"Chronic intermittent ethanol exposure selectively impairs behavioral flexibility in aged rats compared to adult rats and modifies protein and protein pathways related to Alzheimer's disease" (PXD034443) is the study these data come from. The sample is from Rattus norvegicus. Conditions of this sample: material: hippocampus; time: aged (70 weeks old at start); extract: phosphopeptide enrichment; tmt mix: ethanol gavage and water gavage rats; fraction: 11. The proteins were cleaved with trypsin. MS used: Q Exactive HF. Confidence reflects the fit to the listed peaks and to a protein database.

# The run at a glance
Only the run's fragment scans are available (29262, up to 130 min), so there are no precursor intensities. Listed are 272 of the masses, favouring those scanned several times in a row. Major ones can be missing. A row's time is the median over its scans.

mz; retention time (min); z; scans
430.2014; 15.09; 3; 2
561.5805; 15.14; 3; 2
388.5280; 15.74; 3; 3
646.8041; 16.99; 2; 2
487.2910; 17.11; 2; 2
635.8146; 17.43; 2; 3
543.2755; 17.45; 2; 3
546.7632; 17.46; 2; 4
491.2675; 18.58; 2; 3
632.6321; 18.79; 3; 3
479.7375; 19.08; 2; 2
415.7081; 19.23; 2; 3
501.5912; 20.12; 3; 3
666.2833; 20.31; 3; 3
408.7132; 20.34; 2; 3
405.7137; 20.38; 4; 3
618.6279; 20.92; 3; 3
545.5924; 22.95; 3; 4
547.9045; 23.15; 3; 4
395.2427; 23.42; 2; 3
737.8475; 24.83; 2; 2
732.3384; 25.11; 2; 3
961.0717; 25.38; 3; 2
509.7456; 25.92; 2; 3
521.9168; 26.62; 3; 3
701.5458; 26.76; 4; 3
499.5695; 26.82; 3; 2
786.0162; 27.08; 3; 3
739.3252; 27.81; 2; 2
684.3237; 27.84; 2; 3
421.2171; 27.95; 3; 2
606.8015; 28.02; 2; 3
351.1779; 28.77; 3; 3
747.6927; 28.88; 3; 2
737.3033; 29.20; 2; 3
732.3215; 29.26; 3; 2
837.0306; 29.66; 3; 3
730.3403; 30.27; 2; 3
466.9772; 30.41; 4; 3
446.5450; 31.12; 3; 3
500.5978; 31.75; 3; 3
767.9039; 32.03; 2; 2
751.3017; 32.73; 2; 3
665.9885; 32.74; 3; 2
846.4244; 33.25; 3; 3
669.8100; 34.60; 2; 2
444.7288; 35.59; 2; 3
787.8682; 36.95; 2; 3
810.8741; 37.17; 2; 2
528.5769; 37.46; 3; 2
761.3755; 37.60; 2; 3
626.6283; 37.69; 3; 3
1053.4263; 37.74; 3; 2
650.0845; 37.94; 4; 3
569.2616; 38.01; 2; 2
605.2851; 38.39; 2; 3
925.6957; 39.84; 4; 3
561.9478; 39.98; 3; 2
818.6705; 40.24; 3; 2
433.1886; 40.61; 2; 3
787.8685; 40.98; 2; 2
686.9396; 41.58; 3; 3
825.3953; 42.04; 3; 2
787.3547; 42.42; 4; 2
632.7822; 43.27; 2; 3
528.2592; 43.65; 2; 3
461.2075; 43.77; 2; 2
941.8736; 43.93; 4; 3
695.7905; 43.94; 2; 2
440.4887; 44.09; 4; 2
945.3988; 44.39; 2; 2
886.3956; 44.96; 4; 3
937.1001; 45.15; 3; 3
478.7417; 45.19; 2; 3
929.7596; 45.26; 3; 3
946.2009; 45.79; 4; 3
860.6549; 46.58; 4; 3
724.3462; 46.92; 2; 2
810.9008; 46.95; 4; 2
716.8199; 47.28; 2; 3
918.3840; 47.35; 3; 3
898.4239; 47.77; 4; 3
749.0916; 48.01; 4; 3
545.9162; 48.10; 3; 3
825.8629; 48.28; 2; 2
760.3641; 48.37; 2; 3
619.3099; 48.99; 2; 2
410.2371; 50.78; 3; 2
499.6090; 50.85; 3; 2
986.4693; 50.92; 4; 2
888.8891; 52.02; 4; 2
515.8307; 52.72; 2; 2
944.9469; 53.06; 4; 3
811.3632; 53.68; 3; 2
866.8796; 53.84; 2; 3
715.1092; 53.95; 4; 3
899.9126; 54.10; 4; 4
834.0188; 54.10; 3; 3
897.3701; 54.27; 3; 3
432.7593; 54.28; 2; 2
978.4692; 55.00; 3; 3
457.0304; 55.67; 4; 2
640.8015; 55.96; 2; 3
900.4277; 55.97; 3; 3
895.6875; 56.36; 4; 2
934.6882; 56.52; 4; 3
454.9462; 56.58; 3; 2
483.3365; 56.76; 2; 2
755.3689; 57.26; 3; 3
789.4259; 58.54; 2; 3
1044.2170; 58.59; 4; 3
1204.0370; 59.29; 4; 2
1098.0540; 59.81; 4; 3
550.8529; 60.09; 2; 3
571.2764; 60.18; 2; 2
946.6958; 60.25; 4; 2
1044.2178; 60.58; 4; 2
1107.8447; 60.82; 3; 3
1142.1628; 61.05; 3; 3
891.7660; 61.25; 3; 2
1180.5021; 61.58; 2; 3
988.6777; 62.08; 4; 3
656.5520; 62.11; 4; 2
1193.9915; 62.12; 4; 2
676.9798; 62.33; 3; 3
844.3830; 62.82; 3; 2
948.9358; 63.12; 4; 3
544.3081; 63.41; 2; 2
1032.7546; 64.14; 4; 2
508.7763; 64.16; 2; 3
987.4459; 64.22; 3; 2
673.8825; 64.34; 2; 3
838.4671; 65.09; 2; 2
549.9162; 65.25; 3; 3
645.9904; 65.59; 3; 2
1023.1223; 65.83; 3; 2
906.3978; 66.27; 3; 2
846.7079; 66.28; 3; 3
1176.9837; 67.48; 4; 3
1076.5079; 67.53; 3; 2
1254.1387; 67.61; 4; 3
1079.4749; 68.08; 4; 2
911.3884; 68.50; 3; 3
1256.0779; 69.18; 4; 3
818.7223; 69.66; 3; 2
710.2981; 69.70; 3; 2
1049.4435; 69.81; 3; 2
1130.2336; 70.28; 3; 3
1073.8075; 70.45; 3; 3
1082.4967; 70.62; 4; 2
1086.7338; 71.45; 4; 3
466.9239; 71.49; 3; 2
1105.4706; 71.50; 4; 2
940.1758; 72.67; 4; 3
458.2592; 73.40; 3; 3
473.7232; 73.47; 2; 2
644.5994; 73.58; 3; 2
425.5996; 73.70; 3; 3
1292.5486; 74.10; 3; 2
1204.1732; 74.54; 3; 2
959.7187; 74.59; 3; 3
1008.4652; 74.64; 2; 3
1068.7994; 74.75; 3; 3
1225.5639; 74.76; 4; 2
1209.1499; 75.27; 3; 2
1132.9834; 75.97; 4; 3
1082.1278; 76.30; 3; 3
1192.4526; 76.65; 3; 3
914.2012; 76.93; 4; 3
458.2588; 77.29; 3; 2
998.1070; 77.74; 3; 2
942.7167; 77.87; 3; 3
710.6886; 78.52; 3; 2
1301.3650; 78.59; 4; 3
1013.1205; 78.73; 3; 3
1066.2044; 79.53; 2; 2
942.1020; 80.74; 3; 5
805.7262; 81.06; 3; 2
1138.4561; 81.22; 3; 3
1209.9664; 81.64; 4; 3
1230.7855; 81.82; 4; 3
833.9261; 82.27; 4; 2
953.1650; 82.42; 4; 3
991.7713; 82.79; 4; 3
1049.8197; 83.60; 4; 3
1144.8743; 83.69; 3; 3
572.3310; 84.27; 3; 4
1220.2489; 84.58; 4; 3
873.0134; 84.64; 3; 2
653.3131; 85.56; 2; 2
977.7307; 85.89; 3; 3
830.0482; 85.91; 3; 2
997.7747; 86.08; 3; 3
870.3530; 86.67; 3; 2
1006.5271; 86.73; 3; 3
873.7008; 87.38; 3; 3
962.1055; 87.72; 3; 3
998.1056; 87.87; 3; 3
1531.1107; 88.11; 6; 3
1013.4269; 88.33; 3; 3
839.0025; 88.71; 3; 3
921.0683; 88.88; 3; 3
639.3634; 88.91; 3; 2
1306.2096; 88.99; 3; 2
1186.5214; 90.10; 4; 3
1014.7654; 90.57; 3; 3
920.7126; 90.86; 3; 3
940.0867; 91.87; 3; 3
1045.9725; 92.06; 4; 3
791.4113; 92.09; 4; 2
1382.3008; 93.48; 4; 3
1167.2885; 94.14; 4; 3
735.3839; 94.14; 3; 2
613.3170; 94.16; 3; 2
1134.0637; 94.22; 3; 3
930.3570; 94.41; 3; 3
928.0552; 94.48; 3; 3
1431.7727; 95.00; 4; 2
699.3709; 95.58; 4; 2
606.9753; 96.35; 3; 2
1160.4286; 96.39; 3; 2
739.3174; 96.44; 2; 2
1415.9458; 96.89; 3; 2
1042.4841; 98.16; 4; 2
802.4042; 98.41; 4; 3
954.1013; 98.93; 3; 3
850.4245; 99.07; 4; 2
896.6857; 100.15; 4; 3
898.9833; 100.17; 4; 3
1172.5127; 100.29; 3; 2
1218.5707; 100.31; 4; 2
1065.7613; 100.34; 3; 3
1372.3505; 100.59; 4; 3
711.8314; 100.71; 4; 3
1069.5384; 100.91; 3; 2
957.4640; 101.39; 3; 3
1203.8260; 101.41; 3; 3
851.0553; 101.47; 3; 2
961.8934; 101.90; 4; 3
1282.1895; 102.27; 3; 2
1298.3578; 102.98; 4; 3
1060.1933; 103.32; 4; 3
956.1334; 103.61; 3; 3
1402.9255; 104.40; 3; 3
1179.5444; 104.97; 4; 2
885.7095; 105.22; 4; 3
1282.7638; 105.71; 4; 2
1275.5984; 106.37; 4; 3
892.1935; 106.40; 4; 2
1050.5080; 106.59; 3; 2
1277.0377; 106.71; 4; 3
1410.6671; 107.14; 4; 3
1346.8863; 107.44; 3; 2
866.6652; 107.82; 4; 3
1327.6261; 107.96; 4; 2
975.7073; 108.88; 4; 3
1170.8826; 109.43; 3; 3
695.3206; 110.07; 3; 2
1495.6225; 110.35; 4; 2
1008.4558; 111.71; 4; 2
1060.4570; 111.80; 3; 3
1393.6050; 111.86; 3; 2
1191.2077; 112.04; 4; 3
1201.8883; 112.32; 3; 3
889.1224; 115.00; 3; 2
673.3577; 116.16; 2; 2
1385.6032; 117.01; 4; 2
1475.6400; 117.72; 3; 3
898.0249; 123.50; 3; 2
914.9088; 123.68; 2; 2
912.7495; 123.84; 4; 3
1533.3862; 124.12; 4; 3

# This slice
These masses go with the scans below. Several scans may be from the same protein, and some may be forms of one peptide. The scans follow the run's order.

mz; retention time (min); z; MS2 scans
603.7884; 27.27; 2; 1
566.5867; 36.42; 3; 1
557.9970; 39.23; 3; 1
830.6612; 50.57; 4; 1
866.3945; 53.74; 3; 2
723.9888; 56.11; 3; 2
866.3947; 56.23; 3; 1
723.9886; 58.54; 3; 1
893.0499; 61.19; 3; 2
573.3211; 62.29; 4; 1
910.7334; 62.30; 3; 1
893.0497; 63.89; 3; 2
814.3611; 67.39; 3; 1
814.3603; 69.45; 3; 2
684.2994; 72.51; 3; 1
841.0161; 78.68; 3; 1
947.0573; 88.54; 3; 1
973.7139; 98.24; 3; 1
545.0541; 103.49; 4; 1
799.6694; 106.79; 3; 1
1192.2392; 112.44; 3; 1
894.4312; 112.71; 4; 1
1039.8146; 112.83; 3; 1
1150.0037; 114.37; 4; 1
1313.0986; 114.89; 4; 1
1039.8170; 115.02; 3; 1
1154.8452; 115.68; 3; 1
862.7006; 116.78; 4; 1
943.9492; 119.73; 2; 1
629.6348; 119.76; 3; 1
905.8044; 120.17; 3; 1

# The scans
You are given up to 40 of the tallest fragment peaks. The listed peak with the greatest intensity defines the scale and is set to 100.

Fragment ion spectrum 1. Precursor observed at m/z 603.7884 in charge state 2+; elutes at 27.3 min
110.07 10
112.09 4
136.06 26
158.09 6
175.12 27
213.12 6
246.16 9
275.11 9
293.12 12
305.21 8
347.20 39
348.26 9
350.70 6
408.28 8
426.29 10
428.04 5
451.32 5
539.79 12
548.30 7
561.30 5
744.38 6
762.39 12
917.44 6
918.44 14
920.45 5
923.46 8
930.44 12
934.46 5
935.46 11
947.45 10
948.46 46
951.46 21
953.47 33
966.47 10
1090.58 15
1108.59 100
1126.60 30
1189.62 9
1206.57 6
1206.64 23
Peptide candidates:
1) (+304.21)-S(+79.97)SSVDTAR | 40%
2) (+304.21)-SSS(+79.97)VDTAR | 35%
3) (+304.21)-SS(+79.97)SVDTAR | 25%
Annotation under the best match:
175.12: y1
246.16: y2
347.20: y3
561.30: y5
158.09: y1-NH3
548.30: b3-H3PO4
762.39: b5-H3PO4
1206.57: precursor
112.09: R-NH3 immonium
305.21: cleaved tag

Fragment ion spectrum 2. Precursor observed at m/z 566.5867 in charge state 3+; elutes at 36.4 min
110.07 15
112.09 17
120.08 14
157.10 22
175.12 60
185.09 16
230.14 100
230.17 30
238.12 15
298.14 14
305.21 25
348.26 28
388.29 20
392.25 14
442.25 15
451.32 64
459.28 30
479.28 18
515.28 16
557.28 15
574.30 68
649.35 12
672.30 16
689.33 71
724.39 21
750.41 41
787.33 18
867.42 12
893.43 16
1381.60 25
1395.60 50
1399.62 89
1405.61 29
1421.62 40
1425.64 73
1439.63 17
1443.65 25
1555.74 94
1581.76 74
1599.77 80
Peptide candidates:
1) (+304.21)-SSTS(+79.97)FDDDAGRR | 50%
2) (+304.21)-SST(+79.97)SFDDDAGRR | 45%
Annotation under the best match:
175.12: y1
459.28: y4
230.14: y4++
574.30: y5
689.33: y6
392.25: b1
479.28: b2
442.25: y4-NH3
557.28: y5-NH3
672.30: y6-NH3
787.33: y7-NH3
649.35: b4-H3PO4
112.09: R-NH3 immonium
120.08: F immonium
305.21: cleaved tag

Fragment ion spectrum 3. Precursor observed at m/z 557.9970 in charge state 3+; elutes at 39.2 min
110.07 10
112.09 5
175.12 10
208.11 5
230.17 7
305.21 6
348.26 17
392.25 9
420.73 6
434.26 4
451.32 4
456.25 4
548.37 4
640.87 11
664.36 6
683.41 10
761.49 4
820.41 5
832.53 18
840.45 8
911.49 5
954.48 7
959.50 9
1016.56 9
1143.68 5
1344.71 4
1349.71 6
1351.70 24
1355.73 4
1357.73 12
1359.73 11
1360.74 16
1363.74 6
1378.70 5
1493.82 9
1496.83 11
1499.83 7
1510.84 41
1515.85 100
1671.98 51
Peptide candidates:
1) (+304.21)-SHS(-18.01)LEAPGK(+304.21)R | 80%
2) (+304.21)-SHSLE(-18.01)APGK(+304.21)R | 10%
Annotation under the best match:
175.12: y1
761.49: y4
832.53: y5
1143.68: y8
640.87: y9++
392.25: b1
840.45: b5
420.73: b5++
911.49: b6
456.25: b6++
1671.98: precursor
110.07: H immonium
112.09: R-NH3 immonium
305.21: cleaved tag

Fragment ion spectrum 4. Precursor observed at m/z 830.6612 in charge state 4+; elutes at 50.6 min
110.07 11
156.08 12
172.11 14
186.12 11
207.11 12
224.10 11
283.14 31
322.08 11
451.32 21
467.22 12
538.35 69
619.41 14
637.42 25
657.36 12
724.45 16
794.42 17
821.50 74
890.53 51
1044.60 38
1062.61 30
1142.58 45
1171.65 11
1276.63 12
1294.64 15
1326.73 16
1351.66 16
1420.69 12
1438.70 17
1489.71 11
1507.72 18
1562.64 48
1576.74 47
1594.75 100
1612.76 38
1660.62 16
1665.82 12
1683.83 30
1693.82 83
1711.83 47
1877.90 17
Peptide candidates:
1) (+304.21)-GSHAHSGPTSAGSSSVPSPGQPGS(+79.97)PSVSK(+304.21) | 98%
Annotation:
451.32: y1
538.35: y2
637.42: y3
724.45: y4
821.50: y5
1142.58: y8
657.36: b4
794.42: b5
1294.64: b11
1351.66: b12
1438.70: b13
1612.76: b15
1711.83: b16
619.41: y3-H2O
890.53: y6-H3PO4
1044.60: y8-H3PO4
1326.73: y11-H3PO4
1276.63: b11-H2O
1420.69: b13-H2O
1507.72: b14-H2O
1594.75: b15-H2O
1693.82: b16-H2O
1877.90: b18-H2O
1683.83: a16
283.14: internal PGQ
322.08: internal PGS(+79.97)
467.22: internal PSPGQ
110.07: H immonium

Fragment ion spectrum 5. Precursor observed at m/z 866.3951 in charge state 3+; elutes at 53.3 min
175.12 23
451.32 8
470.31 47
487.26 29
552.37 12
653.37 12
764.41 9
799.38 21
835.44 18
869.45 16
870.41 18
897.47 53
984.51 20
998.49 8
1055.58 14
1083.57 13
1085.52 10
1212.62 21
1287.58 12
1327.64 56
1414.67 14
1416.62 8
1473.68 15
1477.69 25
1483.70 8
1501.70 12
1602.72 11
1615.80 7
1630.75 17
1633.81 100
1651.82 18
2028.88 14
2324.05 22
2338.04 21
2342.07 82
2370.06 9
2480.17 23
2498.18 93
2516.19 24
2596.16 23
Peptide candidates:
1) (+304.21)-RASYDSVEDSSESENS(+79.97)PVVR | 99%
Annotation:
175.12: y1
470.31: y4
897.47: b5
984.51: b6
1083.57: b7
1212.62: b8
1327.64: b9
1414.67: b10
1501.70: b11
1630.75: b12
653.37: y6-H3PO4
869.45: y8-H3PO4
998.49: y9-H3PO4
1085.52: y10-H3PO4
1287.58: y12-H3PO4
1416.62: y13-H3PO4
1602.72: y15-H3PO4
1483.70: b11-H2O
1055.58: a7

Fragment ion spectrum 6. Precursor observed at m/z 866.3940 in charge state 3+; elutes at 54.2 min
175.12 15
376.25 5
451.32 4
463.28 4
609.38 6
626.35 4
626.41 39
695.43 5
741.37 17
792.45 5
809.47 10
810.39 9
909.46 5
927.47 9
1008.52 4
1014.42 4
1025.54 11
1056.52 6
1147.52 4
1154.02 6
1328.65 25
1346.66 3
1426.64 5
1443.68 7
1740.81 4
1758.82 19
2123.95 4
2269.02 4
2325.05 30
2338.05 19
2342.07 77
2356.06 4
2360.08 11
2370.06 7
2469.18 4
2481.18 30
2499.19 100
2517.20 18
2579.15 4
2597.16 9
Peptide candidates:
1) (+304.21)-ASYDSVEDSSESENS(+79.97)PVVRR | 99%
Annotation:
175.12: y1
626.41: y5
1426.64: y12
376.25: b1
463.28: b2
626.35: b3
741.37: b4
927.47: b6
1056.52: b7
609.38: y5-NH3
695.43: y6-H3PO4
809.47: y7-H3PO4
1025.54: y9-H3PO4
1328.65: y12-H3PO4
1443.68: y13-H3PO4
1758.82: y16-H3PO4
2123.95: y19-H3PO4
810.39: b5-H2O
909.46: b6-H2O
2597.16: precursor

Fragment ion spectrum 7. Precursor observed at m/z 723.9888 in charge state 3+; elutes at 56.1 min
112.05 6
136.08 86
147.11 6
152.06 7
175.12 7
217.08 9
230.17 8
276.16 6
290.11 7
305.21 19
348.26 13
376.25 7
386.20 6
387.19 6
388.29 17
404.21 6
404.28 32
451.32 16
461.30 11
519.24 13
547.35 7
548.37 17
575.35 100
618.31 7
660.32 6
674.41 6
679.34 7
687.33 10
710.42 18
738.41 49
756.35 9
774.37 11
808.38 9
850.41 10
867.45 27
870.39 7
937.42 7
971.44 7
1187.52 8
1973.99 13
Peptide candidates:
1) (+304.21)-AMGDEESGDSDGS(+79.97)PK(+304.21) | 80%
2) (+304.21)-AMGDEESGDS(+79.97)DGSPK(+304.21) | 5%
Annotation under the best match:
451.32: y1
548.37: y2
376.25: b1
679.34: b4
808.38: b5
937.42: b6
674.41: y4-H3PO4
870.39: y5-NH3
348.26: a1
305.21: cleaved tag

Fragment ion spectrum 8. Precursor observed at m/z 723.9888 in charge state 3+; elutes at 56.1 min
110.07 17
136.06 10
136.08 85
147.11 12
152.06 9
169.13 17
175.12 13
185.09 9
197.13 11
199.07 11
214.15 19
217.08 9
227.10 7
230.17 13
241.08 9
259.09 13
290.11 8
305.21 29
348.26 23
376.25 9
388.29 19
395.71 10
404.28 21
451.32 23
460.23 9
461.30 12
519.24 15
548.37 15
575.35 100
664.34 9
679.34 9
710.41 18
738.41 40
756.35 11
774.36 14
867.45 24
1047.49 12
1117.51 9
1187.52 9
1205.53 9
Peptide candidates:
1) (+304.21)-AMGDEESGDSDGS(+79.97)PK(+304.21) | 55%
2) (+304.21)-AMGDEES(+79.97)GDSDGSPK(+304.21) | 20%
3) (+304.21)-AMGDEESGDS(+79.97)DGSPK(+304.21) | 15%
Annotation under the best match:
451.32: y1
548.37: y2
376.25: b1
679.34: b4
348.26: a1
305.21: cleaved tag

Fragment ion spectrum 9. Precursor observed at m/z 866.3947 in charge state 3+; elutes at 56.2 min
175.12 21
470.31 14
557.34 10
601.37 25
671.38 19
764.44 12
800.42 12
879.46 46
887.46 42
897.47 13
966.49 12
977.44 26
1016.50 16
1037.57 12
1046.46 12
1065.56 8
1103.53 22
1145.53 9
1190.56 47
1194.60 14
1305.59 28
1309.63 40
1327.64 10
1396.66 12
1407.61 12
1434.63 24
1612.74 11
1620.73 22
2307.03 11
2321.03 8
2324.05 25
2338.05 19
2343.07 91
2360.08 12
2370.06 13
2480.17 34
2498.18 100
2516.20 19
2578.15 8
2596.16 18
Peptide candidates:
1) (+304.21)-RAS(+79.97)YDSVEDSSESENSPVVR | 99%
Annotation:
175.12: y1
470.31: y4
557.34: y5
671.38: y6
800.42: y7
887.46: y8
1016.50: y9
1103.53: y10
1190.56: y11
1305.59: y12
1434.63: y13
1620.73: y15
977.44: b5
1407.61: b9
601.37: b3-H3PO4
764.44: b4-H3PO4
879.46: b5-H3PO4
966.49: b6-H3PO4
1046.46: b6-H2O
1065.56: b7-H3PO4
1145.53: b7-H2O
1194.60: b8-H3PO4
1309.63: b9-H3PO4
1396.66: b10-H3PO4
1612.74: b12-H3PO4

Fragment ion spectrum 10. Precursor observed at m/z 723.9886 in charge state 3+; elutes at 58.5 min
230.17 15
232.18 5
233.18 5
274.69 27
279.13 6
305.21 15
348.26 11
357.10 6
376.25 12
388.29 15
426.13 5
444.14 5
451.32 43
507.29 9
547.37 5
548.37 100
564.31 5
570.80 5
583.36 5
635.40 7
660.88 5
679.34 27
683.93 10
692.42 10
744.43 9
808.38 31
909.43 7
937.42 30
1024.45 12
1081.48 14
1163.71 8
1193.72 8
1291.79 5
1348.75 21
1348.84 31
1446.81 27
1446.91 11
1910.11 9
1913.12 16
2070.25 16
Peptide candidates:
1) (+304.21)-AMGDEESGDS(+79.97)DGSPK(+304.21) | 98%
Annotation:
451.32: y1
548.37: y2
274.69: y2++
635.40: y3
692.42: y4
376.25: b1
507.29: b2
564.31: b3
679.34: b4
808.38: b5
937.42: b6
1024.45: b7
1081.48: b8
348.26: a1
909.43: a6
305.21: cleaved tag

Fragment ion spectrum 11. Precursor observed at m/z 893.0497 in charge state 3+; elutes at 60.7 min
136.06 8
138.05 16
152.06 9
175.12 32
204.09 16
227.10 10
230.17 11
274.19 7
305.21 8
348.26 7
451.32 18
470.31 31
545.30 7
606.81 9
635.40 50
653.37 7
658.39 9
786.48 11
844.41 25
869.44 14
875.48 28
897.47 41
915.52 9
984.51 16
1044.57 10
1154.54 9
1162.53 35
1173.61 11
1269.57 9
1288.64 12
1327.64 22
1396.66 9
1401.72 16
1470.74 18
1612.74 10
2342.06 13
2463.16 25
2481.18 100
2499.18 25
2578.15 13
Relative to scan 5, this peptide measures about 79.96 Da heavier. The peaks in common include scan 5's b5, b6, b9, y1 and y4.
Peptide candidates:
1) (+304.21)-RASYDSVEDS(+79.97)SESENS(+79.97)PVVR | 60%
2) (+304.21)-RASYDSVEDSS(+79.97)ESENS(+79.97)PVVR | 35%
Annotation under the best match:
175.12: y1
274.19: y2
470.31: y4
897.47: b5
984.51: b6
606.81: b8++
1327.64: b9
653.37: y6-H3PO4
869.44: y8-H3PO4
1396.66: b10-H3PO4
1612.74: b12-H3PO4
305.21: cleaved tag

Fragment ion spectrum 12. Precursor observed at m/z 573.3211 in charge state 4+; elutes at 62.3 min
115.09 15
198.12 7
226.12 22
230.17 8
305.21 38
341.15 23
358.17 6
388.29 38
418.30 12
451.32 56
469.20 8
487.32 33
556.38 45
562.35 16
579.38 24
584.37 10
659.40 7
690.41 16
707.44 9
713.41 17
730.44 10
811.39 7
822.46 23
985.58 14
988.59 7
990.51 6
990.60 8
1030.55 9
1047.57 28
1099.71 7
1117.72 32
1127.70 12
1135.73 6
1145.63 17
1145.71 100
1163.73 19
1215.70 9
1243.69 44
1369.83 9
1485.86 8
Peptide candidates:
1) (+304.21)-IS(+79.97)PEK(+304.21)PQDQQK(+304.21) | 99%
Annotation:
451.32: y1
579.38: y2
707.44: y3
822.46: y4
1047.57: y6
418.30: b1
811.39: b4
1243.69: b5
562.35: y2-NH3
690.41: y3-NH3
1030.55: y6-NH3
487.32: b2-H3PO4
584.37: b3-H3PO4
713.41: b4-H3PO4
1145.71: b5-H3PO4
1485.86: b8-H3PO4
1215.70: a5
1145.63: precursor++
198.12: internal PQ-CO
226.12: internal PQ
341.15: internal PQD
469.20: internal PQDQ
659.40: internal PEK(+304.21)
305.21: cleaved tag

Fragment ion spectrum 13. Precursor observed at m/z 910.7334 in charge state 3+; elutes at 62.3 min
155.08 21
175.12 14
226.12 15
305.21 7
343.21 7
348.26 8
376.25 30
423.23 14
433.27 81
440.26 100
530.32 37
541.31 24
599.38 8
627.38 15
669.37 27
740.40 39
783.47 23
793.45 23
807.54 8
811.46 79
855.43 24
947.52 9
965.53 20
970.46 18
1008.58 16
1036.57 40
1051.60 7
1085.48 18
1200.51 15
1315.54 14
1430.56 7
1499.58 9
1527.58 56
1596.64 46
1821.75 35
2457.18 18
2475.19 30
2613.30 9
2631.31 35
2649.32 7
Peptide candidates:
1) (+304.21)-AGPPPSPGAPS(+79.97)DDDDDDAGATPPAR | 99%
Annotation:
175.12: y1
343.21: y3
440.26: y4
541.31: y5
669.37: y7
740.40: y8
855.43: y9
970.46: y10
1085.48: y11
1200.51: y12
1315.54: y13
1430.56: y14
376.25: b1
433.27: b2
530.32: b3
627.38: b4
811.46: b6
965.53: b8
1036.57: b9
423.23: y4-NH3
1499.58: y15-H3PO4
1596.64: y16-H3PO4
1821.75: y19-H3PO4
793.45: b6-H2O
947.52: b8-H2O
348.26: a1
599.38: a4
783.47: a6
1008.58: a9
155.08: internal GP
226.12: internal PGA
305.21: cleaved tag

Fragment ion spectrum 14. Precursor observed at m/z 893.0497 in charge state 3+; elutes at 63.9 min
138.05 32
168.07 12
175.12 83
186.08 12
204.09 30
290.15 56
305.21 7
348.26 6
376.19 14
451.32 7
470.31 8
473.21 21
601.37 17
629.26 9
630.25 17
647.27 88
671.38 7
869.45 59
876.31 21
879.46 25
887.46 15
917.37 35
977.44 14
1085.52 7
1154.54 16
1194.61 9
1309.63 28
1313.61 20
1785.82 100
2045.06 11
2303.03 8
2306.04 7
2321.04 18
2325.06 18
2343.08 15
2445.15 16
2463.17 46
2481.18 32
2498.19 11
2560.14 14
Peptide candidates:
1) (+304.21)-RAS(+79.97)YDSVEDSS(+79.97)ESENSPVVR | 45%
2) (+304.21)-RAS(+79.97)YDSVEDSSES(+79.97)ENSPVVR | 25%
3) (+304.21)-RAS(+79.97)YDSVEDS(+79.97)SESENSPVVR | 15%
4) (+304.21)-RAS(+79.97)YDSVEDSSESENS(+79.97)PVVR | 5%
Annotation under the best match:
175.12: y1
470.31: y4
671.38: y6
887.46: y8
977.44: b5
869.45: y8-H2O
1085.52: y10-H3PO4
601.37: b3-H3PO4
879.46: b5-H3PO4
1194.61: b8-H3PO4
1309.63: b9-H3PO4
305.21: cleaved tag

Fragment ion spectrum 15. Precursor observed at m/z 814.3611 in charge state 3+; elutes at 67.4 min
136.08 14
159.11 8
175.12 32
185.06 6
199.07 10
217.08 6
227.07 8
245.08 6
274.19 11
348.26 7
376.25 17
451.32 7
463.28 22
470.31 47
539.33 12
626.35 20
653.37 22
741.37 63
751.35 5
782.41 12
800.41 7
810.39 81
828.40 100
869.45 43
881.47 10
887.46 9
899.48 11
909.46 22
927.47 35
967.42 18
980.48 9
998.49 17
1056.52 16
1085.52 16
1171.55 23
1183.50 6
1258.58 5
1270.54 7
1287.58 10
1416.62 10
Compared with scan 6, this peptide measures about 156.10 Da lighter. Shared peaks include that scan's b1, b2, b3, b4, b6, b7 and y1. Shifted by that mass: that scan's y5 to 470.31 (y4 here).
Peptide candidates:
1) (+304.21)-ASYDSVEDSSESENS(+79.97)PVVR | 99%
Annotation:
175.12: y1
274.19: y2
470.31: y4
751.35: y6
967.42: y8
1183.50: y10
376.25: b1
463.28: b2
626.35: b3
741.37: b4
828.40: b5
927.47: b6
1056.52: b7
1171.55: b8
1258.58: b9
539.33: y5-H3PO4
653.37: y6-H3PO4
782.41: y7-H3PO4
869.45: y8-H3PO4
998.49: y9-H3PO4
1085.52: y10-H3PO4
1287.58: y12-H3PO4
1416.62: y13-H3PO4
810.39: b5-H2O
909.46: b6-H2O
348.26: a1
800.41: a5
899.48: a6
199.07: internal SE-H2O
217.08: internal SE
227.07: internal ED-H2O
245.08: internal ED
136.08: Y immonium

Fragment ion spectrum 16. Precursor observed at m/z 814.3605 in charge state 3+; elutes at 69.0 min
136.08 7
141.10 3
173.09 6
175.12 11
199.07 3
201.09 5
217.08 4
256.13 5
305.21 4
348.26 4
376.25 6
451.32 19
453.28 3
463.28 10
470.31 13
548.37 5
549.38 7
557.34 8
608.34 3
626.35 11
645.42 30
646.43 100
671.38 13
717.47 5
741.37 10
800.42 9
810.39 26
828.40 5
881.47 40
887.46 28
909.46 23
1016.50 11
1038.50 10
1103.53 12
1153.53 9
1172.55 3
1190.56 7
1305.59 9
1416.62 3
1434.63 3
The same precursor as scan 15, but 2 min later. A modification may sit on another residue here, which would move the fragments between the two sites. Shared peaks include scan 15's b1, b2, b3, b4, y1 and y4.
Peptide candidates:
1) (+304.21)-ASYDS(+79.97)VEDSSESENSPVVR | 99%
Annotation:
175.12: y1
470.31: y4
557.34: y5
671.38: y6
800.42: y7
887.46: y8
1016.50: y9
1103.53: y10
1190.56: y11
1305.59: y12
1434.63: y13
376.25: b1
463.28: b2
626.35: b3
741.37: b4
453.28: y4-NH3
1172.55: y11-H2O
1416.62: y13-H2O
608.34: b3-H2O
810.39: b5-H3PO4
909.46: b6-H3PO4
1038.50: b7-H3PO4
1153.53: b8-H3PO4
348.26: a1
199.07: internal SE-H2O
217.08: internal SE
136.08: Y immonium
305.21: cleaved tag

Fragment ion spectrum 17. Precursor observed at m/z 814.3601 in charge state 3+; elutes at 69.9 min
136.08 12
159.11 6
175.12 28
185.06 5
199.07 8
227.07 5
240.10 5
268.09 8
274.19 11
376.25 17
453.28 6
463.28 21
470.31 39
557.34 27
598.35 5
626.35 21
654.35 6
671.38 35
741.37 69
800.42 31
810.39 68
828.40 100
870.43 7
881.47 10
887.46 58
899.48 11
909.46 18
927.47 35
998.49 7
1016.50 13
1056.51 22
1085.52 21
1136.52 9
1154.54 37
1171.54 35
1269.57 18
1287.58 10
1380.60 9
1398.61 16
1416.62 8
Same precursor as scan 16. A modification may sit on another residue here, which would move the fragments between the two sites. Shared peaks include scan 16's b4, y1, y4, y5, y6, y7, y8 and y9.
Peptide candidates:
1) (+304.21)-ASYDSVEDSS(+79.97)ESENSPVVR | 95%
2) (+304.21)-ASYDSVEDS(+79.97)SESENSPVVR | 5%
Annotation under the best match:
175.12: y1
274.19: y2
470.31: y4
557.34: y5
671.38: y6
800.42: y7
887.46: y8
1016.50: y9
376.25: b1
463.28: b2
626.35: b3
741.37: b4
828.40: b5
927.47: b6
1056.51: b7
1171.54: b8
453.28: y4-NH3
654.35: y6-NH3
870.43: y8-NH3
998.49: y9-H2O
1085.52: y10-H3PO4
1287.58: y12-H3PO4
1416.62: y13-H3PO4
810.39: b5-H2O
909.46: b6-H2O
598.35: a3
899.48: a6
136.08: Y immonium

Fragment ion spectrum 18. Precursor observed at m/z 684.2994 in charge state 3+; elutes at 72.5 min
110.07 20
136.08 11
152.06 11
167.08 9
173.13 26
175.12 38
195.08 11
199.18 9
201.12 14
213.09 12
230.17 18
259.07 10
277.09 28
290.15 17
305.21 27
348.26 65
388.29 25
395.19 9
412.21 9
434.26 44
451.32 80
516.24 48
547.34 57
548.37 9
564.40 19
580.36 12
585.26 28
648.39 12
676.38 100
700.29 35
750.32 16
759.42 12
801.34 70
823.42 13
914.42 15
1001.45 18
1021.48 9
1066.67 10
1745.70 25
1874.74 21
Peptide candidates:
1) (+304.21)-ELEM(+15.99)ESLTDS(+79.97)PEDR | 99%
Annotation:
175.12: y1
290.15: y2
516.24: y4
434.26: b1
547.34: b2
676.38: b3
823.42: b4
585.26: y5-H3PO4
700.29: y6-H3PO4
801.34: y7-H3PO4
914.42: y8-H3PO4
1001.45: y9-H3PO4
759.42: b4-CH4SO
1021.48: b6-H2O
648.39: a3
173.13: internal SL-CO
201.12: internal SL
259.07: internal EM(+15.99)-H2O
277.09: internal EM(+15.99)
305.21: cleaved tag

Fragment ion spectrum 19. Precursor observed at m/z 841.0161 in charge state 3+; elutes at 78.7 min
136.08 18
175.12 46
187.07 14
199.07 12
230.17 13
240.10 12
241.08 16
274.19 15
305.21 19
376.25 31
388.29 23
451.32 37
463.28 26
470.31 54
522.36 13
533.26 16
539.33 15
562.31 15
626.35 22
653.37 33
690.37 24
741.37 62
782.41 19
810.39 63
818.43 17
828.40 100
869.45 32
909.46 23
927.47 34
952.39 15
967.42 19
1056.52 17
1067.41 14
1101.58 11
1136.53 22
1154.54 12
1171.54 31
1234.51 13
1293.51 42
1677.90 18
Compared with scan 15, the neutral mass is about 79.97 Da heavier. The peaks in common include that scan's b5, b6, b7, b8, y1, y2, y4 and y8.
Peptide candidates:
1) (+304.21)-ASYDSVEDSS(+79.97)ESENS(+79.97)PVVR | 50%
2) (+304.21)-ASYDSVEDS(+79.97)SESENS(+79.97)PVVR | 50%
Annotation under the best match:
175.12: y1
274.19: y2
470.31: y4
967.42: y8
376.25: b1
463.28: b2
626.35: b3
741.37: b4
828.40: b5
927.47: b6
1056.52: b7
1171.54: b8
539.33: y5-H3PO4
653.37: y6-H3PO4
782.41: y7-H3PO4
869.45: y8-H3PO4
810.39: b5-H2O
909.46: b6-H2O
136.08: Y immonium
305.21: cleaved tag

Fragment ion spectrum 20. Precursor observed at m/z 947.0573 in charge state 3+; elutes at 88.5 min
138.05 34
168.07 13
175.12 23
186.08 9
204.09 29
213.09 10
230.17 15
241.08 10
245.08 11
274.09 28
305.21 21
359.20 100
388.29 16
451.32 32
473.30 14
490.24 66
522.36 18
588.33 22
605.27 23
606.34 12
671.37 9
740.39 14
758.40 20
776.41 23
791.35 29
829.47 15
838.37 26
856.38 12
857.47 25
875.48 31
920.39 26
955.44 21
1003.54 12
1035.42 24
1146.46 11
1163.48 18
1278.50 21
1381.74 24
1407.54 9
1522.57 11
Peptide candidates:
1) (+304.21)-S(+79.97)VDTSVQTDDEDQDEWDMPSR | 60%
2) (+304.21)-SVDT(+79.97)SVQTDDEDQDEWDMPSR | 30%
3) (+304.21)-SVDTS(+79.97)VQTDDEDQDEWDMPSR | 5%
Annotation under the best match:
175.12: y1
359.20: y3
490.24: y4
605.27: y5
791.35: y6
920.39: y7
1035.42: y8
1163.48: y9
1278.50: y10
1407.54: y11
1522.57: y12
1146.46: y9-NH3
473.30: b2-H3PO4
588.33: b3-H3PO4
776.41: b5-H3PO4
856.38: b5-H2O
875.48: b6-H3PO4
955.44: b6-H2O
1003.54: b7-H3PO4
245.08: internal DE
305.21: cleaved tag

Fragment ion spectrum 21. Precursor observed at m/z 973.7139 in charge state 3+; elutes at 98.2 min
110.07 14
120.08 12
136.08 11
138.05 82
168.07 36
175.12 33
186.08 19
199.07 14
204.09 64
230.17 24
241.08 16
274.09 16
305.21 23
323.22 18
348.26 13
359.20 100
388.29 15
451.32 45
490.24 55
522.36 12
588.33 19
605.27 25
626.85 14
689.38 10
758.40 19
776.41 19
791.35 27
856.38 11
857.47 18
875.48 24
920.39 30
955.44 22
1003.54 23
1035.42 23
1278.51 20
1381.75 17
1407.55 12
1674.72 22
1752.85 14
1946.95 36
Peptide candidates:
1) (+304.21)-S(+79.97)VDTSVQT(+79.97)DDEDQDEWDMPSR | 95%
Annotation:
175.12: y1
359.20: y3
490.24: y4
605.27: y5
791.35: y6
920.39: y7
1035.42: y8
1278.51: y10
1407.55: y11
588.33: b3-H3PO4
689.38: b4-H3PO4
776.41: b5-H3PO4
856.38: b5-H2O
875.48: b6-H3PO4
955.44: b6-H2O
1003.54: b7-H3PO4
305.21: cleaved tag

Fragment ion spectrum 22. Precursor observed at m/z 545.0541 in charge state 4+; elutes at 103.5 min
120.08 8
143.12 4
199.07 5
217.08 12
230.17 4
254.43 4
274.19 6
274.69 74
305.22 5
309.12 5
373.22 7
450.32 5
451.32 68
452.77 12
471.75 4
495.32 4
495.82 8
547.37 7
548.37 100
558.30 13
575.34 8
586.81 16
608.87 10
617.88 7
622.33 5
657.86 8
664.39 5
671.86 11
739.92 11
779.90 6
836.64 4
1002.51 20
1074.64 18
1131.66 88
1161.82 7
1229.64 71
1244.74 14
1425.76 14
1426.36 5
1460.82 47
Peptide candidates:
1) (+304.21)-RFS(+79.97)LNLGGITDAPK(+304.21) | 99%
Annotation:
451.32: y1
548.37: y2
274.69: y2++
1002.51: b5
558.30: b6++
586.81: b7++
1229.64: b8
671.86: b9++
779.90: b11++
452.77: b5-H3PO4++
1074.64: b7-H3PO4
1131.66: b8-H3PO4
1244.74: b9-H3PO4
1425.76: b10-H2O
1460.82: b11-H3PO4
199.07: internal TD-H2O
217.08: internal TD
120.08: F immonium
305.22: cleaved tag

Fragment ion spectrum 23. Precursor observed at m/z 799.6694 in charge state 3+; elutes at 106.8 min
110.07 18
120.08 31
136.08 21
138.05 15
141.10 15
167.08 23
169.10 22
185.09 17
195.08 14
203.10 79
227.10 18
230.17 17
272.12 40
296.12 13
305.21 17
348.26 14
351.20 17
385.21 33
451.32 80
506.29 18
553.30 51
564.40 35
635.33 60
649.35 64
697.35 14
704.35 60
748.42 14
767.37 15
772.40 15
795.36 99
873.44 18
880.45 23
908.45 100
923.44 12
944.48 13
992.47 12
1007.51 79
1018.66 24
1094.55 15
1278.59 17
Peptide candidates:
1) (+304.21)-SNEC(+57.02)LVSDS(+79.97)PEGSPALS(+79.97)PS | 95%
Annotation:
203.10: y2
506.29: b2
635.33: b3
795.36: b4
908.45: b5
1007.51: b6
1094.55: b7
185.09: y2-H2O
272.12: y3-H3PO4
385.21: y4-H3PO4
553.30: y6-H3PO4
697.35: y8-H3PO4
923.44: y10-H3PO4
1278.59: b9-H3PO4
767.37: a4
880.45: a5
141.10: internal PA-CO
169.10: internal PA
227.10: internal PE
305.21: cleaved tag

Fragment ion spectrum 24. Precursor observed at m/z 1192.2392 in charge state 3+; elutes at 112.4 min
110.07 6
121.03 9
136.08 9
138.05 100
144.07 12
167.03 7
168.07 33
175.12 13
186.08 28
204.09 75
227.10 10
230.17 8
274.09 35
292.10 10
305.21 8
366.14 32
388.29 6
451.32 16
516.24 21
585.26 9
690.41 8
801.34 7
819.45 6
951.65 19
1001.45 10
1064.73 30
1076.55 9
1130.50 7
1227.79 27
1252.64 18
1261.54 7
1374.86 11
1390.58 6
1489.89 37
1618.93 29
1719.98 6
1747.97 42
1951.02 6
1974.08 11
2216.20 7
Peptide candidates:
1) (+304.21)-K(+304.21)TILYFDEEPELEMESLTDS(+79.97)PEDR | 95%
Annotation:
175.12: y1
516.24: y4
951.65: b3
1064.73: b4
1227.79: b5
1374.86: b6
1489.89: b7
1618.93: b8
1747.97: b9
1974.08: b11
2216.20: b13
585.26: y5-H3PO4
1001.45: y9-H3PO4
1130.50: y10-H3PO4
1261.54: y11-H3PO4
1390.58: y12-H3PO4
1719.98: a9
227.10: internal EP
136.08: Y immonium
305.21: cleaved tag

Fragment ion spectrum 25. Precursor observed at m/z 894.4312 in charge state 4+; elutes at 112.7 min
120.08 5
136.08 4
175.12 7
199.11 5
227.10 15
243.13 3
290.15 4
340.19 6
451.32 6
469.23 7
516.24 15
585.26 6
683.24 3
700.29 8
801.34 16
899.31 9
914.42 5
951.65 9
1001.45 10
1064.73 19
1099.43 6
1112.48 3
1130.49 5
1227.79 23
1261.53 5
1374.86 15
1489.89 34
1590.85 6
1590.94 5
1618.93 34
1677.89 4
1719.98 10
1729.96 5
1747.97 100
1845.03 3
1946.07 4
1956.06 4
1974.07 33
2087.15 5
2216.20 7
The same neutral mass as scan 24, in a different charge state and at about the same time. Recurring here: that scan's b6, b7, b8, b9, b11, b13, y1 and y4.
Peptide candidates:
1) (+304.21)-K(+304.21)TILYFDEEPELEMESLTDS(+79.97)PEDR | 99%
Annotation:
175.12: y1
290.15: y2
516.24: y4
683.24: y5
899.31: y7
1099.43: y9
951.65: b3
1064.73: b4
1227.79: b5
1374.86: b6
1489.89: b7
1618.93: b8
1747.97: b9
1845.03: b10
1974.07: b11
2087.15: b12
2216.20: b13
585.26: y5-H3PO4
700.29: y6-H3PO4
914.42: y8-H3PO4
1001.45: y9-H3PO4
1130.49: y10-H3PO4
1261.53: y11-H3PO4
1729.96: b9-H2O
1956.06: b11-H2O
1590.94: a8
1719.98: a9
1946.07: a11
199.11: internal EP-CO
227.10: internal EP
243.13: internal EL
340.19: internal PEL
469.23: internal EPEL
120.08: F immonium
136.08: Y immonium

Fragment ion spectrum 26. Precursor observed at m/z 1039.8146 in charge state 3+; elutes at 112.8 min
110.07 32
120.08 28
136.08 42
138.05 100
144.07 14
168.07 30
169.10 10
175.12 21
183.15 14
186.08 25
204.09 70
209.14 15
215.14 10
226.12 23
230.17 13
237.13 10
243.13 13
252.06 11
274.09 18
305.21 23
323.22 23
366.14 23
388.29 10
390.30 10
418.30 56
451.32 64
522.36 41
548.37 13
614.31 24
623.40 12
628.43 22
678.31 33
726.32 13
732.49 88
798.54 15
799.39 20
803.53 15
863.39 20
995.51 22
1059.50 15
Peptide candidates:
1) (+304.21)-IPIVAQNSEEES(+79.97)PLS(+79.97)PVGQPM(+15.99)GMAR | 35%
2) (+304.21)-IPIVAQNSEEES(+79.97)PLS(+79.97)PVGQPMGM(+15.99)AR | 25%
3) (+304.21)-IPIVAQNS(+79.97)EEESPLS(+79.97)PVGQPM(+15.99)GMAR | 20%
4) (+304.21)-IPIVAQNS(+79.97)EEES(+79.97)PLSPVGQPM(+15.99)GMAR | 5%
Annotation under the best match:
175.12: y1
678.31: y6
863.39: y8
1059.50: y10
418.30: b1
628.43: b3
798.54: b5
614.31: y6-CH4SO
799.39: y8-CH4SO
995.51: y10-CH4SO
390.30: a1
305.21: cleaved tag

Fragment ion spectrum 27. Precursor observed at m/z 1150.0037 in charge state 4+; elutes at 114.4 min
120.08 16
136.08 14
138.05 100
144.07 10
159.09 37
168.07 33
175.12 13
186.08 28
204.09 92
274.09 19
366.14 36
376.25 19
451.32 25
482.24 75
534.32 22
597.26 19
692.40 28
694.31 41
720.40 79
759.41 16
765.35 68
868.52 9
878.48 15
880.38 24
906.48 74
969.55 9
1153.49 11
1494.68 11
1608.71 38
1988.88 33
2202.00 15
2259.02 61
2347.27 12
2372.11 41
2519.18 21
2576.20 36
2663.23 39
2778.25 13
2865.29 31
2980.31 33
Peptide candidates:
1) (+304.21)-ATGWWSS(+79.97)DDNLDSDSGFLGGRPPGEPGGPFC(+57.02)LDAPDGSYR | 55%
2) (+304.21)-ATGWWS(+79.97)SDDNLDSDSGFLGGRPPGEPGGPFC(+57.02)LDAPDGSYR | 40%
Annotation under the best match:
175.12: y1
482.24: y4
597.26: y5
694.31: y6
765.35: y7
880.38: y8
1153.49: y10
1608.71: y15
1988.88: y19
2202.00: y21
2259.02: y22
2372.11: y23
2519.18: y24
2576.20: y25
2663.23: y26
2778.25: y27
2865.29: y28
2980.31: y29
376.25: b1
534.32: b3
720.40: b4
906.48: b5
1494.68: b26-H3PO4++
692.40: a4
878.48: a5
120.08: F immonium
136.08: Y immonium
159.09: W immonium

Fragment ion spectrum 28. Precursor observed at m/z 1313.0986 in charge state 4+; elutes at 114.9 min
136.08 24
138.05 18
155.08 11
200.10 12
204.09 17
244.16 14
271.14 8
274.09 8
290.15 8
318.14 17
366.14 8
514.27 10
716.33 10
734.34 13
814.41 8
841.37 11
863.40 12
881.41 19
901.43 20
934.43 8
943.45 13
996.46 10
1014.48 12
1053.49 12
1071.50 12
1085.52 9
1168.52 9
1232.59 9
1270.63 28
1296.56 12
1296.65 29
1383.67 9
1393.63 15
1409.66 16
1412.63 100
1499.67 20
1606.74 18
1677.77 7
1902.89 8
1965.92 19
Peptide candidates:
1) (+304.21)-WQC(+57.02)IEC(+57.02)K(+304.21)SC(+57.02)SLC(+57.02)GTSENDGASWAGLTPQDQLLFC(+57.02)DDC(+57.02)DR as its M+1 isotope | 45%
Annotation:
290.15: y2
841.37: y13++
1412.63: b18++

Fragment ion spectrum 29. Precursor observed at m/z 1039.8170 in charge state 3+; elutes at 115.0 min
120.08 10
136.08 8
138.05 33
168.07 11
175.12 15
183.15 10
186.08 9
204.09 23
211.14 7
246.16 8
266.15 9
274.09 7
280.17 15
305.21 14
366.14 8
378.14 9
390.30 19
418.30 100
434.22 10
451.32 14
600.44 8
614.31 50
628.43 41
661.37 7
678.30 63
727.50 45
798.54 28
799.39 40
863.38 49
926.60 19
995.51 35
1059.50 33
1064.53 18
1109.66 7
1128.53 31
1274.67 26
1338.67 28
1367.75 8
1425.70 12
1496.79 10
Peptide candidates:
1) (+304.21)-IPIVAQNS(+79.97)EEESPLS(+79.97)PVGQPM(+15.99)GMAR | 90%
2) (+304.21)-IPIVAQNS(+79.97)EEESPLS(+79.97)PVGQPMGM(+15.99)AR | 5%
Annotation under the best match:
175.12: y1
246.16: y2
434.22: y4
678.30: y6
863.38: y8
1059.50: y10
418.30: b1
628.43: b3
727.50: b4
798.54: b5
926.60: b6
614.31: y6-CH4SO
799.39: y8-CH4SO
995.51: y10-CH4SO
1128.53: y11-H3PO4
1338.67: y13-H3PO4
1425.70: y14-H3PO4
1109.66: b8-H3PO4
1367.75: b10-H3PO4
1496.79: b11-H3PO4
390.30: a1
600.44: a3
183.15: internal PI-CO
211.14: internal PI
378.14: internal PLS(+79.97)
305.21: cleaved tag

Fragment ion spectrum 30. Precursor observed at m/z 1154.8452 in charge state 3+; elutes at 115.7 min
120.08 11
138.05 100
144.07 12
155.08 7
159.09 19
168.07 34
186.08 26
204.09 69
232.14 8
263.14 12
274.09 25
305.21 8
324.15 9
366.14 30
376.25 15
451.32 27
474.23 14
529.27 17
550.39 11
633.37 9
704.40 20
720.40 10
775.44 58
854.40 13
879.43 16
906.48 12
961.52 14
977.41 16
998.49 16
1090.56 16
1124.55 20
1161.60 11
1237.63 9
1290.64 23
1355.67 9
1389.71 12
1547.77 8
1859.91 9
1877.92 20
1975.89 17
Peptide candidates:
1) (+304.21)-ATGWWS(+79.97)SDDNLDSDSGFLGGRPPGEPGGPF | 45%
2) (+304.21)-ATGWWSS(+79.97)DDNLDSDSGFLGGRPPGEPGGPF | 35%
3) (+304.21)-ATGWWSSDDNLDS(+79.97)DSGFLGGRPPGEPGGPF | 5%
4) (+304.21)-ATGWWSSDDNLDSDS(+79.97)GFLGGRPPGEPGGPF | 5%
Annotation under the best match:
263.14: y2
474.23: y5
854.40: y9
1124.55: y12
1237.63: y13
376.25: b1
720.40: b4
906.48: b5
120.08: F immonium
159.09: W immonium
305.21: cleaved tag

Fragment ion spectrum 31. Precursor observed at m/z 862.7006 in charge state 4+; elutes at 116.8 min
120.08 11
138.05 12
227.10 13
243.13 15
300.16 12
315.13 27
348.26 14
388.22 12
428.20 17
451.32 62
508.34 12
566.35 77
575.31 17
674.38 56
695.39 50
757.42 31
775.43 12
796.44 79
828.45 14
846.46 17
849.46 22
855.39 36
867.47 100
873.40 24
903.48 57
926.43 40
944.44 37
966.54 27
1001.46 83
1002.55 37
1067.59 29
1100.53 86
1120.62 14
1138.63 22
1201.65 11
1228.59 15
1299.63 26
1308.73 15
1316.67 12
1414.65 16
Peptide candidates:
1) (+304.21)-SNS(+79.97)VTAGVQADLELEGLAGLATVATEDK(+304.21) | 75%
2) (+304.21)-S(+79.97)NSVTAGVQADLELEGLAGLATVATEDK(+304.21) | 20%
Annotation under the best match:
451.32: y1
566.35: y2
695.39: y3
796.44: y4
867.47: y5
966.54: y6
1067.59: y7
1138.63: y8
1308.73: y10
873.40: b5
944.44: b6
1001.46: b7
1100.53: b8
1228.59: b9
1299.63: b10
1414.65: b11
849.46: y5-H2O
1120.62: y8-H2O
575.31: b3-H3PO4
674.38: b4-H3PO4
855.39: b5-H2O
846.46: b6-H3PO4
926.43: b6-H2O
903.48: b7-H3PO4
1002.55: b8-H3PO4
1201.65: b10-H3PO4
1316.67: b11-H3PO4
243.13: internal LE
300.16: internal ADL
315.13: internal QAD

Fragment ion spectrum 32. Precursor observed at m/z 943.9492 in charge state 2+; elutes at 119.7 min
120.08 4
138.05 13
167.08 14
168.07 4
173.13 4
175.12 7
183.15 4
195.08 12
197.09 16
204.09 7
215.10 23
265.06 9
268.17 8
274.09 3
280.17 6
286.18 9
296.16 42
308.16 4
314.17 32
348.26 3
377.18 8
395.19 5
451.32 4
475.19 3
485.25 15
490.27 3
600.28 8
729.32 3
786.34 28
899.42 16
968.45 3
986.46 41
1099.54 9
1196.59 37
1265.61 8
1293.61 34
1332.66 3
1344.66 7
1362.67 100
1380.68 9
Peptide candidates:
1) (+42.01)-ATVIPS(+79.97)PLSLGEDFYR | 99%
Annotation:
175.12: y1
485.25: y3
600.28: y4
729.32: y5
786.34: y6
899.42: y7
986.46: y8
1099.54: y9
1196.59: y10
215.10: b2
314.17: b3
968.45: y8-H2O
1265.61: y11-H3PO4
1362.67: y12-H3PO4
197.09: b2-H2O
296.16: b3-H2O
286.18: a3
265.06: internal PS(+79.97)
475.19: internal IPS(+79.97)P
120.08: F immonium

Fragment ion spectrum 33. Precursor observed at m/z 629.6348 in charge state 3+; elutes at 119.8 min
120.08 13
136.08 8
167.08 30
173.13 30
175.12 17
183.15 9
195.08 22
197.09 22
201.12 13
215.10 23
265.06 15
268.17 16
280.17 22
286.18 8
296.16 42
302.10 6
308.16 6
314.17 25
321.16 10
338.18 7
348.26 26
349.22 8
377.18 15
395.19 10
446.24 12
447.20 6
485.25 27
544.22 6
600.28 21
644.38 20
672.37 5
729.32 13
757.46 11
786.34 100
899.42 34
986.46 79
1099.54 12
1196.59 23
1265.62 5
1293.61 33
The same neutral mass as scan 32, at another charge and at about the same time. Recurring here: scan 32's y3, y4, y5, y6, y7, y8, y9 and y10.
Peptide candidates:
1) (+42.01)-ATVIPS(+79.97)PLSLGEDFYR | 99%
Annotation:
175.12: y1
338.18: y2
485.25: y3
600.28: y4
729.32: y5
786.34: y6
899.42: y7
986.46: y8
1099.54: y9
1196.59: y10
215.10: b2
314.17: b3
321.16: y2-NH3
1265.62: y11-H3PO4
197.09: b2-H2O
296.16: b3-H2O
286.18: a3
173.13: internal TV-CO
201.12: internal TV
265.06: internal PS(+79.97)
302.10: internal GED
120.08: F immonium
136.08: Y immonium

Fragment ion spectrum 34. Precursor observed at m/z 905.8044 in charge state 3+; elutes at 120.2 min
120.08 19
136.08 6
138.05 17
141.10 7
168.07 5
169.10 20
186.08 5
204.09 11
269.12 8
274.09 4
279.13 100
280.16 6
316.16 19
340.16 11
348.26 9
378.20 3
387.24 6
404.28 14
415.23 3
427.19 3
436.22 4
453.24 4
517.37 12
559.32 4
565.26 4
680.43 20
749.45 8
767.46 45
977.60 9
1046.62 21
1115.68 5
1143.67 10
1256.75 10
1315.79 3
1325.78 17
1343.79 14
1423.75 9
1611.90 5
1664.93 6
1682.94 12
Peptide candidates:
1) (+304.21)-VLYSPIS(+79.97)PLSPGNALEPAFVPY | 98%
Annotation:
279.13: y2
378.20: y3
404.28: b1
517.37: b2
680.43: b3
767.46: b4
977.60: b6
749.45: b4-H2O
1046.62: b7-H3PO4
1143.67: b8-H3PO4
1256.75: b9-H3PO4
1343.79: b10-H3PO4
1423.75: b10-H2O
1611.90: b13-H3PO4
1682.94: b14-H3PO4
141.10: internal PA-CO
169.10: internal PA
269.12: internal PGN
316.16: internal PAF
340.16: internal PGNA
415.23: internal PAFV
453.24: internal PGNAL
120.08: F immonium
136.08: Y immonium

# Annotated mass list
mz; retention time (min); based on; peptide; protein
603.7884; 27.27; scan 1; (+304.21)-S(+79.97)SSVDTAR (site uncertain); Dlgap3
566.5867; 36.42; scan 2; (+304.21)-SSTS(+79.97)FDDDAGRR (site uncertain); Pclo
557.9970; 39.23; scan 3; (+304.21)-SHS(-18.01)LEAPGK(+304.21)R (site uncertain); Dlgap3
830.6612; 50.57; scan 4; (+304.21)-GSHAHSGPTSAGSSSVPSPGQPGS(+79.97)PSVSK(+304.21); Pclo
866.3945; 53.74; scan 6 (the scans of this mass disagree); (+304.21)-ASYDSVEDSSESENS(+79.97)PVVRR; Pclo
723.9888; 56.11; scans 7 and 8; (+304.21)-AMGDEESGDSDGS(+79.97)PK(+304.21) (site uncertain); Dlgap3
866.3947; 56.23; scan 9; (+304.21)-RAS(+79.97)YDSVEDSSESENSPVVR; Pclo
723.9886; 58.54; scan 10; (+304.21)-AMGDEESGDS(+79.97)DGSPK(+304.21); Dlgap3
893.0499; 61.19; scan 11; (+304.21)-RASYDSVEDS(+79.97)SESENS(+79.97)PVVR (site uncertain); Pclo
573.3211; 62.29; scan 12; (+304.21)-IS(+79.97)PEK(+304.21)PQDQQK(+304.21); Pclo
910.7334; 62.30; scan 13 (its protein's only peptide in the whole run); (+304.21)-AGPPPSPGAPS(+79.97)DDDDDDAGATPPAR; Adrb1 (rests on one peptide)
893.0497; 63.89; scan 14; (+304.21)-RAS(+79.97)YDSVEDSS(+79.97)ESENSPVVR (site uncertain); Pclo
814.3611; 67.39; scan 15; (+304.21)-ASYDSVEDSSESENS(+79.97)PVVR; Pclo
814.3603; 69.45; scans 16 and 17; (+304.21)-ASYDS(+79.97)VEDSSESENSPVVR; Pclo
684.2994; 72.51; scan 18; (+304.21)-ELEM(+15.99)ESLTDS(+79.97)PEDR; Pclo
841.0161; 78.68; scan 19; (+304.21)-ASYDSVEDSS(+79.97)ESENS(+79.97)PVVR (site uncertain); Pclo
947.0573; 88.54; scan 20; (+304.21)-S(+79.97)VDTSVQTDDEDQDEWDMPSR (site uncertain); Pclo
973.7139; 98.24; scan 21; (+304.21)-S(+79.97)VDTSVQT(+79.97)DDEDQDEWDMPSR; Pclo
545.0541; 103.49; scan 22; (+304.21)-RFS(+79.97)LNLGGITDAPK(+304.21); Pclo
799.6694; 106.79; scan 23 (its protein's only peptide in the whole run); (+304.21)-SNEC(+57.02)LVSDS(+79.97)PEGSPALS(+79.97)PS; Rundc3a (rests on one peptide)
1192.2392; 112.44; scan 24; (+304.21)-K(+304.21)TILYFDEEPELEMESLTDS(+79.97)PEDR; Pclo
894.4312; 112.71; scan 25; (+304.21)-K(+304.21)TILYFDEEPELEMESLTDS(+79.97)PEDR; Pclo
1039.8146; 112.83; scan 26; (+304.21)-IPIVAQNSEEES(+79.97)PLS(+79.97)PVGQPM(+15.99)GMAR (site uncertain); a variant or close relative of Pclo
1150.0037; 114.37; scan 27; (+304.21)-ATGWWSS(+79.97)DDNLDSDSGFLGGRPPGEPGGPFC(+57.02)LDAPDGSYR (site uncertain); Dlgap3
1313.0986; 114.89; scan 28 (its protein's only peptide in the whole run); (+304.21)-WQC(+57.02)IEC(+57.02)K(+304.21)SC(+57.02)SLC(+57.02)GTSENDGASWAGLTPQDQLLFC(+57.02)DDC(+57.02)DR as its M+1 isotope (only a guess); Dpf1, if the peptide is right (rests on one peptide)
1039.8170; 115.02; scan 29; (+304.21)-IPIVAQNS(+79.97)EEESPLS(+79.97)PVGQPM(+15.99)GMAR (site uncertain); a variant or close relative of Pclo
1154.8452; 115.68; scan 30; (+304.21)-ATGWWS(+79.97)SDDNLDSDSGFLGGRPPGEPGGPF (site uncertain); Dlgap3
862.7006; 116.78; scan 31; (+304.21)-SNS(+79.97)VTAGVQADLELEGLAGLATVATEDK(+304.21) (site uncertain); Dlgap3
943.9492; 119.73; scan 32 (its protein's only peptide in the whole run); (+42.01)-ATVIPS(+79.97)PLSLGEDFYR; Dpf1 (rests on one peptide)
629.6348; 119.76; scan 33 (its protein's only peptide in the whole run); (+42.01)-ATVIPS(+79.97)PLSLGEDFYR; Dpf1 (rests on one peptide)
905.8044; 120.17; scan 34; (+304.21)-VLYSPIS(+79.97)PLSPGNALEPAFVPY; Pclo

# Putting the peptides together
- Scans 1, 3, 7, 8, 10, 27, 30 and 31: 6 peptides of Disks large-associated protein 3 (Dlgap3, P97838). These scans cover residues 183-192, 256-295, 398-412, 427-434 and 672-699 of its 977 residues.
- Scans 2, 4, 5, 6, 9, 11, 12, 14, 15, 16, 17, 18, 19, 20, 21, 22, 24, 25, 26, 29 and 34: 12 peptides of Protein piccolo (Pclo, Q9JKS6) or of its close relatives.